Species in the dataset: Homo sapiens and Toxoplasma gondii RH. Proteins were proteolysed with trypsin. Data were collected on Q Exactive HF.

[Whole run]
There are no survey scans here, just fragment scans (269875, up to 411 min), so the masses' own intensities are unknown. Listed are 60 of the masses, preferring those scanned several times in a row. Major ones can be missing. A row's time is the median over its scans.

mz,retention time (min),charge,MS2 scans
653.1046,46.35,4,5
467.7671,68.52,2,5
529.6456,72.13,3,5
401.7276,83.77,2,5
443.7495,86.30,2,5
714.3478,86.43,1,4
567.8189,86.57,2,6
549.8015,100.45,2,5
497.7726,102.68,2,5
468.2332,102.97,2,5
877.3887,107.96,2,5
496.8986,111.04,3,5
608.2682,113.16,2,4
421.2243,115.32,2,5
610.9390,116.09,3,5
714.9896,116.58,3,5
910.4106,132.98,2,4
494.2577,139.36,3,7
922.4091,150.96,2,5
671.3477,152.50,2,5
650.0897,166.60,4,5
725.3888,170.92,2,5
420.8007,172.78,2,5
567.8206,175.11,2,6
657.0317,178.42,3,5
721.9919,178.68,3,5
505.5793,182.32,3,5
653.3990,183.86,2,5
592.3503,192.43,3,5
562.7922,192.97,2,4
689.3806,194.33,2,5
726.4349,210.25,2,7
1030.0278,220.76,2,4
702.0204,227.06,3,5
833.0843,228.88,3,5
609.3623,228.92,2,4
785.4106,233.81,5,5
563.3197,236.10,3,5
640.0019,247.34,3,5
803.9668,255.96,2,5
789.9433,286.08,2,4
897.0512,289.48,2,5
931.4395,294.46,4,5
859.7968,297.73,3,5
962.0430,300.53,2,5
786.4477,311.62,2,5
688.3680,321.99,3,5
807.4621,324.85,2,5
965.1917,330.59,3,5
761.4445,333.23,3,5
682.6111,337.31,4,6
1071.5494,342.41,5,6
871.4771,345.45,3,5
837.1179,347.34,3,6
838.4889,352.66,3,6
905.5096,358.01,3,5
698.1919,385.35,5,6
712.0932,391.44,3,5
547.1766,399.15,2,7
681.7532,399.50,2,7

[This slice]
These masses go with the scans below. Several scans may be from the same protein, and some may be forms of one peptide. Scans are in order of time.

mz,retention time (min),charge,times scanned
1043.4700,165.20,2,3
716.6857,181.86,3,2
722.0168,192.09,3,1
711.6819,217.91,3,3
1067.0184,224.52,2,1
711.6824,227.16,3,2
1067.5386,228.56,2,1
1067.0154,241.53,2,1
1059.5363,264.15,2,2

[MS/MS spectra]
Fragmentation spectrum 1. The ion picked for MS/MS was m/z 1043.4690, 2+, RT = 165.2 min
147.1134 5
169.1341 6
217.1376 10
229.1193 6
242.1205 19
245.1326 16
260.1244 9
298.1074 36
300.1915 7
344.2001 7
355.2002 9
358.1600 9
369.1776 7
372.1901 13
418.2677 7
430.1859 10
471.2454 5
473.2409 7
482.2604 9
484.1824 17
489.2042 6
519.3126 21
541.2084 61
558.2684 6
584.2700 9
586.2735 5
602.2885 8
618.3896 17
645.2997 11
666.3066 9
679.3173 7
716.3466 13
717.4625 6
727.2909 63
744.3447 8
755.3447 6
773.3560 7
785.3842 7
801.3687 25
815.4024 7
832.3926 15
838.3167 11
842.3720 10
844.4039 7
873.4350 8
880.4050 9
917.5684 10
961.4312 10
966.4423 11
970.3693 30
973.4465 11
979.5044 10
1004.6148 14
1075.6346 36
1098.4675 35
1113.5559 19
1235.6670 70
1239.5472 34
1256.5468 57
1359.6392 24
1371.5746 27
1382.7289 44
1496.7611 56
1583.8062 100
What it could be:
1. LMVEELDGTKNEWGWC(+47.98)K (90%)
From: Enolase 2 (ENO2, Q9BPL7, Toxoplasma gondii)
Labelled peaks:
147.11: y1
298.11: y2
484.18: y3
541.21: y4
727.29: y5
970.37: y7
1098.47: y8
1256.55: y10
1371.57: y11
245.13: b2
344.20: b3
473.24: b4
602.29: b5
1359.64: b12
773.36: b13++
838.32: y6-H2O
584.27: b5-H2O
217.14: a2
358.16: internal VEE
372.19: internal KNE
430.19: internal WGW
471.25: internal VEEL
489.20: internal MVEE
558.27: internal KNEW

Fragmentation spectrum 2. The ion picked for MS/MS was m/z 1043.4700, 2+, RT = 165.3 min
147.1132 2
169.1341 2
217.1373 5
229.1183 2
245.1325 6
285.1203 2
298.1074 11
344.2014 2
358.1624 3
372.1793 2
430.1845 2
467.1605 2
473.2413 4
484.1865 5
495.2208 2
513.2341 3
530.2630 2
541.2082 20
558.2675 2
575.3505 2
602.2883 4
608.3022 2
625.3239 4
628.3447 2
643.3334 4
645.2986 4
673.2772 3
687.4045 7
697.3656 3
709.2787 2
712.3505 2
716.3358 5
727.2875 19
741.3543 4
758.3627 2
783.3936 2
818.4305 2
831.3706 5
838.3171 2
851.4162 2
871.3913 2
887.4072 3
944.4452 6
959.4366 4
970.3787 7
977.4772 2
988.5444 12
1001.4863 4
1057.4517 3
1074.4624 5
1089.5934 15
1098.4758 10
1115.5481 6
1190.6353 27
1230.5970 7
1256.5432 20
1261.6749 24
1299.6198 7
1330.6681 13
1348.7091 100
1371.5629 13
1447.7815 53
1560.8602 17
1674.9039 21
Same precursor as scan 1 and at about the same time. Recurring here: scan 1's y2, y3, y4, y5, y7, y8, y10 and y11.
What it could be:
1. LMVEELDGTKNEWGWC(+47.98)K (90%)
From: Enolase 2 (ENO2, Q9BPL7, Toxoplasma gondii)
Labelled peaks:
147.11: y1
298.11: y2
484.19: y3
541.21: y4
727.29: y5
970.38: y7
1098.48: y8
1256.54: y10
1371.56: y11
245.13: b2
344.20: b3
473.24: b4
602.29: b5
887.41: b8
1230.60: b11
467.16: y3-NH3
838.32: y6-H2O
697.37: b6-H2O
217.14: a2
358.16: internal VEE
372.18: internal EEL
558.27: internal KNEW

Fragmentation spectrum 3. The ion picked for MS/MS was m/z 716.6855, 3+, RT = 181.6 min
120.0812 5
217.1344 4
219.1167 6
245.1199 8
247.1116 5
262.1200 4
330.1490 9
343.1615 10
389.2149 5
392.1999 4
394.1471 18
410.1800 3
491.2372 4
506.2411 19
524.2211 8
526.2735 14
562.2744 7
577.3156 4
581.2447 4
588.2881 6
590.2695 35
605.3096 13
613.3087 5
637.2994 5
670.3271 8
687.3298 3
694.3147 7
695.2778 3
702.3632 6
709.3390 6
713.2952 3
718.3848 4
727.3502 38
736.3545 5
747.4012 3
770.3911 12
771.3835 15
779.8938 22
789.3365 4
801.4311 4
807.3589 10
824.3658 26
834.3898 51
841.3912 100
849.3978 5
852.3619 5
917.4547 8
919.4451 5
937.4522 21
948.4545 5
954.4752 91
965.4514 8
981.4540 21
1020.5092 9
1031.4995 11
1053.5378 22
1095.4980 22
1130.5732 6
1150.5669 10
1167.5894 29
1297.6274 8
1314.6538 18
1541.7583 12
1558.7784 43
What it could be:
1. M(+15.99)VM(+15.99)PVPFFNVINGGSHAGNK (99%)
From: Enolase 2 (ENO2, Q9BPL7, Toxoplasma gondii)
Labelled peaks:
389.21: y4
526.27: y5
613.31: y6
670.33: y7
727.35: y8
841.39: y9
954.48: y10
1053.54: y11
1167.59: y12
1314.65: y13
1558.78: y15
779.89: y15++
247.11: b2
394.15: b3
590.27: b5
834.39: b7
981.45: b8
1095.50: b9
709.34: y8-H2O
824.37: y9-NH3
937.45: y10-NH3
1150.57: y12-NH3
1297.63: y13-NH3
1541.76: y15-NH3
771.38: y15-NH3++
330.15: b3-CH4SO
770.39: b7-CH4SO
917.45: b8-CH4SO
1031.50: b9-CH4SO
1130.57: b10-CH4SO
219.12: a2
562.27: a5
262.12: internal FN
392.20: internal PFF
506.24: internal PFFN
605.31: internal PFFNV
702.36: internal PVPFFN
120.08: Imm-F

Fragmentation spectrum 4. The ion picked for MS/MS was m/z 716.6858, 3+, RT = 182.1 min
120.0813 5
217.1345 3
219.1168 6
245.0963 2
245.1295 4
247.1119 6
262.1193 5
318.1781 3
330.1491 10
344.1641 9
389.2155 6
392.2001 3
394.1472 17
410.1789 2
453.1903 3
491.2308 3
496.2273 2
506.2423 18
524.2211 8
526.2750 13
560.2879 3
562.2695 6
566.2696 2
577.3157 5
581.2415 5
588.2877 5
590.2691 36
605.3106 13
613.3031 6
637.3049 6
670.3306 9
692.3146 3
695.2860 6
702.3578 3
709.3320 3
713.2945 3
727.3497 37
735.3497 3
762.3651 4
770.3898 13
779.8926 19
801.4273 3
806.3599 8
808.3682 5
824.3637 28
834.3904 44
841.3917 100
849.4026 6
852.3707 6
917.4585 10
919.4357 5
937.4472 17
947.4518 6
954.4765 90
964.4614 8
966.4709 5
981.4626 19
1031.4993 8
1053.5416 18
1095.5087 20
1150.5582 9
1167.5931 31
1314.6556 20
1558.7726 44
Same precursor as scan 3. Shared peaks include scan 3's y8, y9, y10, y11, y12, y13, y15 and y15++.
What it could be:
1. M(+15.99)VM(+15.99)PVPFFNVINGGSHAGNK (99%)
From: Enolase 2 (ENO2, Q9BPL7, Toxoplasma gondii)
Labelled peaks:
318.18: y3
389.22: y4
526.28: y5
613.30: y6
670.33: y7
727.35: y8
841.39: y9
954.48: y10
1053.54: y11
1167.59: y12
1314.66: y13
1558.77: y15
779.89: y15++
247.11: b2
394.15: b3
590.27: b5
834.39: b7
981.46: b8
1095.51: b9
709.33: y8-H2O
824.36: y9-NH3
937.45: y10-NH3
1150.56: y12-NH3
330.15: b3-CH4SO
770.39: b7-CH4SO
917.46: b8-CH4SO
1031.50: b9-CH4SO
219.12: a2
217.13: internal PF-CO
245.10: internal M(+15.99)P
245.13: internal PF
262.12: internal FN
344.16: internal VM(+15.99)P
392.20: internal PFF
506.24: internal PFFN
605.31: internal PFFNV
702.36: internal PVPFFN
120.08: Imm-F

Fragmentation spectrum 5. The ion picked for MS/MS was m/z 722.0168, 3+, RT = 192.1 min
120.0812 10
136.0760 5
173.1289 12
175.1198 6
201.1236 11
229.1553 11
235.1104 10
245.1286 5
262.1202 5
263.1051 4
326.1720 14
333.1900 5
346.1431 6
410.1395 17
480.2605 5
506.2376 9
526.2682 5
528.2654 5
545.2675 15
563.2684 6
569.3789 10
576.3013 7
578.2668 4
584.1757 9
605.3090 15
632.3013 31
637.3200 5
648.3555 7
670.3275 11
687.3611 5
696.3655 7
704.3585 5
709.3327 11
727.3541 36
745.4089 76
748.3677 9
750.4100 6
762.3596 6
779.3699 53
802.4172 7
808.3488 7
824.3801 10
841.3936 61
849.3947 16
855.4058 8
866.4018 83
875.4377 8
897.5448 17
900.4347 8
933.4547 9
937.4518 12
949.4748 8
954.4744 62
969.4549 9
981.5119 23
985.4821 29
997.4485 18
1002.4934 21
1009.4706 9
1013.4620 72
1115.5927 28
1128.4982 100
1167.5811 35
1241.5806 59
What it could be:
1. M(+31.99)VM(+15.99)PVPFFNVINGGSHAGNK (40%)
2. something else (60%)
From: Enolase 2 (ENO2, Q9BPL7, Toxoplasma gondii), if the peptide is right
Labelled peaks:
526.27: y5
670.33: y7
727.35: y8
841.39: y9
954.47: y10
1167.58: y12
263.11: b2
410.14: b3
997.45: b8
1009.47: b19++
709.33: y8-H2O
937.45: y10-NH3
346.14: b3-CH4SO
933.45: b8-CH4SO
235.11: a2
969.45: a8
506.24: internal PFFN
605.31: internal PFFNV
120.08: Imm-F

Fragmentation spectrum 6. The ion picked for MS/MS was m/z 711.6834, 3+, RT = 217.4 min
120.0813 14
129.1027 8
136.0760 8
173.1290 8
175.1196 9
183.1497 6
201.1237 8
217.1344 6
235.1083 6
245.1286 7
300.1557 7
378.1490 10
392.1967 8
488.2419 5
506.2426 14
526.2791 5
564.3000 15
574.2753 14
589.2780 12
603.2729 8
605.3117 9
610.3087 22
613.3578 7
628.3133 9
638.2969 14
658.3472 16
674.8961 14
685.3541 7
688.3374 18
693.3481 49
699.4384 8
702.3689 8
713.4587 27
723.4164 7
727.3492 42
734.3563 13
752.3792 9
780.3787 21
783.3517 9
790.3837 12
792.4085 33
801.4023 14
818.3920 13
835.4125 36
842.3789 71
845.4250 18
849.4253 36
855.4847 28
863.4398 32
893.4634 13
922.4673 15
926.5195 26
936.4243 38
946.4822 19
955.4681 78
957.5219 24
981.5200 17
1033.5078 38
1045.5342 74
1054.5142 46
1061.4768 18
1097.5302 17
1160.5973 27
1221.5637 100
What it could be:
1. MVM(+15.99)PVPFFNVIN(+0.98)GGSHAGNK (50%)
2. M(+15.99)VMPVPFFNVIN(+0.98)GGSHAGNK (35%)
These differ only in where the modification sits.
From: Enolase 2 (ENO2, Q9BPL7, Toxoplasma gondii)
Labelled peaks, taking the likeliest candidate:
526.28: y5
727.35: y8
842.38: y9
955.47: y10
1054.51: y11
780.38: y15++
378.15: b3
574.28: b5
818.39: b7
129.10: y1-H2O
1061.48: b9-H2O
392.20: internal PFF
506.24: internal PFFN
605.31: internal PFFNV
120.08: Imm-F

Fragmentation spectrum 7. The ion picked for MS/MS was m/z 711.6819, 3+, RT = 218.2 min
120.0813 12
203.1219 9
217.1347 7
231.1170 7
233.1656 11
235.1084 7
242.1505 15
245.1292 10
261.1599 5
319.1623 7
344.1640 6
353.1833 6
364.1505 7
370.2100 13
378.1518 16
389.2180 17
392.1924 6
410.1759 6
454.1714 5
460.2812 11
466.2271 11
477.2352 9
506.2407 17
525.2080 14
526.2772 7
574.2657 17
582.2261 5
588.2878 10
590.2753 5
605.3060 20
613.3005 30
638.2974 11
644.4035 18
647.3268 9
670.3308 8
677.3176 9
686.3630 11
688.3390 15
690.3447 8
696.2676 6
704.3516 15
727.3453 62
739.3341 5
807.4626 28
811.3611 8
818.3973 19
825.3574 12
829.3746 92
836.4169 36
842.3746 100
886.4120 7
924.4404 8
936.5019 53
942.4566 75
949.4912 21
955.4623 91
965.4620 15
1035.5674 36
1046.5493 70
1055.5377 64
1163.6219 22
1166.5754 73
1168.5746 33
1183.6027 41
Compared with scan 3, this peptide measures about 15.01 Da lighter. The peaks in common include scan 3's y4, y5, y6, y7 and y8.
What it could be:
1. MVM(+15.99)PVPFFNVIN(+0.98)GGSHAGNK (85%)
2. M(+15.99)VMPVPFFNVIN(+0.98)GGSHAGNK (10%)
These differ only in where the modification sits.
From: Enolase 2 (ENO2, Q9BPL7, Toxoplasma gondii)
Labelled peaks, taking the likeliest candidate:
261.16: y2
389.22: y4
526.28: y5
613.30: y6
670.33: y7
727.35: y8
842.37: y9
955.46: y10
1168.57: y12
231.12: b2
378.15: b3
574.27: b5
818.40: b7
965.46: b8
825.36: y9-NH3
203.12: a2
690.34: p-CH4SO+++
344.16: internal VM(+15.99)P
506.24: internal PFFN
605.31: internal PFFNV
120.08: Imm-F

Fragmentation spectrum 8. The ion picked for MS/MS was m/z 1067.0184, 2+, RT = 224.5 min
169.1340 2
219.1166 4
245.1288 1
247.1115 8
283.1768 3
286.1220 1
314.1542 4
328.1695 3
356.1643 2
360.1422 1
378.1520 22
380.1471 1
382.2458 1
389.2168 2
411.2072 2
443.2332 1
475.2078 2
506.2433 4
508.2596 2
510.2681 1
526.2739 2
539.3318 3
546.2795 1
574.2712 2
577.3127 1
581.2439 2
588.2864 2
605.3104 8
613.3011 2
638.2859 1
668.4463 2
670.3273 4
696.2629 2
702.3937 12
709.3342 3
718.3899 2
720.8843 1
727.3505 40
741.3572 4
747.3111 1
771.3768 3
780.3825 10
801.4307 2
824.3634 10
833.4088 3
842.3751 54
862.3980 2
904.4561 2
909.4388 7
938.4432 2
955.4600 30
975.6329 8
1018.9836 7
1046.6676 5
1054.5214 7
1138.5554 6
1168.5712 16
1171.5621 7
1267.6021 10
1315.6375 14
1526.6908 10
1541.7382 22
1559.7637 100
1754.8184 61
The same neutral mass as scan 7, in a different charge state, but 6 min later. A modification may sit on another residue here, which would move the fragments between the two sites. Recurring here: that scan's y4, y5, y6, y7, y8, y9, y10 and y12.
What it could be:
1. M(+15.99)VMPVPFFNVIN(+0.98)GGSHAGNK (90%)
2. MVM(+15.99)PVPFFNVIN(+0.98)GGSHAGNK (10%)
These differ only in where the modification sits.
From: Enolase 2 (ENO2, Q9BPL7, Toxoplasma gondii)
Labelled peaks, taking the likeliest candidate:
389.22: y4
526.27: y5
613.30: y6
670.33: y7
727.35: y8
842.38: y9
955.46: y10
1054.52: y11
1168.57: y12
1315.64: y13
1559.76: y15
780.38: y15++
247.11: b2
378.15: b3
475.21: b4
574.27: b5
709.33: y8-H2O
824.36: y9-H2O
938.44: y10-NH3
1541.74: y15-H2O
771.38: y15-H2O++
314.15: b3-CH4SO
360.14: b3-H2O
411.21: b4-CH4SO
219.12: a2
546.28: a5
245.13: internal PF
328.17: internal VMP
506.24: internal PFFN
508.26: internal FFNV
605.31: internal PFFNV
718.39: internal PFFNVI

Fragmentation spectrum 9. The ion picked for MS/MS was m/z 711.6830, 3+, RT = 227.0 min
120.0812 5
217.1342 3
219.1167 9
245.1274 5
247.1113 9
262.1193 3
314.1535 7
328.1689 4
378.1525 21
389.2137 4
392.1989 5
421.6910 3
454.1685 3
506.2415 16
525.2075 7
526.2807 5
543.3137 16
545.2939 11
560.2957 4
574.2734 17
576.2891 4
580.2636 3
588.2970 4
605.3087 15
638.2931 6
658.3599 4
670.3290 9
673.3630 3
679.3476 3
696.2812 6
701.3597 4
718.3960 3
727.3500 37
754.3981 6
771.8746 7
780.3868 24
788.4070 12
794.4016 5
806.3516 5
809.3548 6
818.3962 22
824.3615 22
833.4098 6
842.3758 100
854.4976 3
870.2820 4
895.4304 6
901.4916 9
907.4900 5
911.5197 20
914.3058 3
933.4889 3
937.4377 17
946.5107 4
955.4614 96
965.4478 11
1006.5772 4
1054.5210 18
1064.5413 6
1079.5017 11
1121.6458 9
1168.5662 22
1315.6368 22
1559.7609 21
The same precursor as scan 7, but 9 min later. A modification may sit on another residue here, which would move the fragments between the two sites. Shared peaks include scan 7's b7, y4, y5, y7, y8, y9, y10 and y12.
What it could be:
1. M(+15.99)VMPVPFFNVIN(+0.98)GGSHAGNK (95%)
From: Enolase 2 (ENO2, Q9BPL7, Toxoplasma gondii)
Labelled peaks:
389.21: y4
526.28: y5
670.33: y7
727.35: y8
842.38: y9
421.69: y9++
955.46: y10
1054.52: y11
1168.57: y12
1315.64: y13
1559.76: y15
780.39: y15++
247.11: b2
378.15: b3
574.27: b5
818.40: b7
1079.50: b9
824.36: y9-H2O
937.44: y10-H2O
771.87: y15-NH3++
314.15: b3-CH4SO
754.40: b7-CH4SO
219.12: a2
217.13: internal PF-CO
245.13: internal PF
262.12: internal FN
328.17: internal VMP
392.20: internal PFF
506.24: internal PFFN
605.31: internal PFFNV
718.40: internal PFFNVI
120.08: Imm-F

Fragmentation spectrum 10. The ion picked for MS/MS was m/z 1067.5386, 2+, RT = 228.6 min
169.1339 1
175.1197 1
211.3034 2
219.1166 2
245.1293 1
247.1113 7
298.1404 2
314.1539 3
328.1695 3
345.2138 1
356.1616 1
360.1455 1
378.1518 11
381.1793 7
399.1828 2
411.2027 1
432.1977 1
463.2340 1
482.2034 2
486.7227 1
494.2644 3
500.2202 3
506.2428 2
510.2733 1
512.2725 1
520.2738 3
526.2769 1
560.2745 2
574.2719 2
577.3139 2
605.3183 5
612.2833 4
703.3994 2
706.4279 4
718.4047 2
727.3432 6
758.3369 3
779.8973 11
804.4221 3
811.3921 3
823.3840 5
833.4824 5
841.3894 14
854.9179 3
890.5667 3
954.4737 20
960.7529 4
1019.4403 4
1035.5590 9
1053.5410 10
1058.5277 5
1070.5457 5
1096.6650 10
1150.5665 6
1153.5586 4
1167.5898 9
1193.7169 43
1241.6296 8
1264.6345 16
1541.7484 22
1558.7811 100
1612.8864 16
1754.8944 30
What it could be:
1. M(+15.99)VMPVPFFNVINGGSHAGNK at M+2 (80%)
2. MVM(+15.99)PVPFFNVINGGSHAGNK at M+2 (10%)
These differ only in where the modification sits.
From: Enolase 2 (ENO2, Q9BPL7, Toxoplasma gondii)
Labelled peaks, taking the likeliest candidate:
526.28: y5
727.34: y8
841.39: y9
954.47: y10
1053.54: y11
1167.59: y12
1558.78: y15
779.90: y15++
1754.89: y17
247.11: b2
378.15: b3
574.27: b5
823.38: y9-H2O
1150.57: y12-NH3
1541.75: y15-NH3
314.15: b3-CH4SO
360.15: b3-H2O
411.20: b4-CH4SO
510.27: b5-CH4SO
219.12: a2
245.13: internal PF
328.17: internal VMP
506.24: internal PFFN

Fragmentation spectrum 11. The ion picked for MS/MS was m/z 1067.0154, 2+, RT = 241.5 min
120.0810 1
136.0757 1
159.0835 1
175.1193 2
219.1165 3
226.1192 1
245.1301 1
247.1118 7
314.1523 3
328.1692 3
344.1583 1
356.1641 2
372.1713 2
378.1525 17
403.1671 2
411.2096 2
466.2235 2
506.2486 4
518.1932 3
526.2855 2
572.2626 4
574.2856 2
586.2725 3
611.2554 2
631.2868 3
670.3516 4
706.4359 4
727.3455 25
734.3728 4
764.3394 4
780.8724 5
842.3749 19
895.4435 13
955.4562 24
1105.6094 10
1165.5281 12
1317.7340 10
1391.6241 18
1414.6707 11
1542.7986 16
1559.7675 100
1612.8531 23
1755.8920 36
The same precursor as scan 8, but 17 min later. The peaks in common include scan 8's b2, b3, y8, y9, y10 and y15.
What it could be:
1. M(+15.99)VMPVPFFNVIN(+0.98)GGSHAGNK (75%)
2. something else (25%)
From: Enolase 2 (ENO2, Q9BPL7, Toxoplasma gondii), if the peptide is right
Labelled peaks:
727.35: y8
842.37: y9
955.46: y10
1559.77: y15
1755.89: y17
247.11: b2
378.15: b3
314.15: b3-CH4SO
411.21: b4-CH4SO
219.12: a2
245.13: internal PF
328.17: internal VMP
120.08: Imm-F

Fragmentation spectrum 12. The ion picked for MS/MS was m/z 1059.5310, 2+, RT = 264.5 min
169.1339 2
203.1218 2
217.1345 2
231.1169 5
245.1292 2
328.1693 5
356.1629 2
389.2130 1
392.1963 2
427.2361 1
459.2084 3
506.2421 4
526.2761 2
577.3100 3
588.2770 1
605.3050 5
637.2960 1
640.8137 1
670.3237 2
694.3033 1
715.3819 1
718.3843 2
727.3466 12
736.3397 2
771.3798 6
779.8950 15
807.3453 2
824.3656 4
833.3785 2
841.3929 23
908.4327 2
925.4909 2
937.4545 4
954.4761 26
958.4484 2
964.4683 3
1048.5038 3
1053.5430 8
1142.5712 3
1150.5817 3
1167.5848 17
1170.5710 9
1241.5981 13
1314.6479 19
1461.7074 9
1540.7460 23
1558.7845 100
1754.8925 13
What it could be:
1. MVMPVPFFNVINGGSHAGNK at M+2 (99%)
From: Enolase 2 (ENO2, Q9BPL7, Toxoplasma gondii)
Labelled peaks:
389.21: y4
526.28: y5
670.32: y7
727.35: y8
841.39: y9
954.48: y10
1053.54: y11
1167.58: y12
1314.65: y13
1461.71: y14
1558.78: y15
779.90: y15++
1754.89: y17
231.12: b2
459.21: b4
824.37: y9-NH3
937.45: y10-NH3
1540.75: y15-H2O
771.38: y15-NH3++
203.12: a2
217.13: internal PF-CO
245.13: internal PF
328.17: internal VMP
392.20: internal PFF
427.24: internal VMPV
506.24: internal PFFN
605.31: internal PFFNV

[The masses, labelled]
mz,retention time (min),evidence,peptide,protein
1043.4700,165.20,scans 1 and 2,LMVEELDGTKNEWGWC(+47.98)K,ENO2
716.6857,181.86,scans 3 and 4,M(+15.99)VM(+15.99)PVPFFNVINGGSHAGNK,ENO2
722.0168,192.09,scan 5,M(+31.99)VM(+15.99)PVPFFNVINGGSHAGNK (only a guess),"ENO2, if the peptide is right"
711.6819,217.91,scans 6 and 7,MVM(+15.99)PVPFFNVIN(+0.98)GGSHAGNK (site uncertain),ENO2
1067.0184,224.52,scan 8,M(+15.99)VMPVPFFNVIN(+0.98)GGSHAGNK (site uncertain),ENO2
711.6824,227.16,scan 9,M(+15.99)VMPVPFFNVIN(+0.98)GGSHAGNK,ENO2
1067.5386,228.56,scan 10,M(+15.99)VMPVPFFNVINGGSHAGNK at M+2 (site uncertain),ENO2
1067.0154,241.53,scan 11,M(+15.99)VMPVPFFNVIN(+0.98)GGSHAGNK (uncertain),"ENO2, if the peptide is right"
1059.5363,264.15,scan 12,MVMPVPFFNVINGGSHAGNK at M+2,ENO2

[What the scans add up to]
- Scans 1, 2, 3, 4, 6, 7, 8, 9, 10 and 12: 2 peptides of Enolase 2 (ENO2, Q9BPL7, Toxoplasma gondii). These scans cover residues 92-108 and 150-169 of its 444 residues. Scans 5 and 11 may belong here too.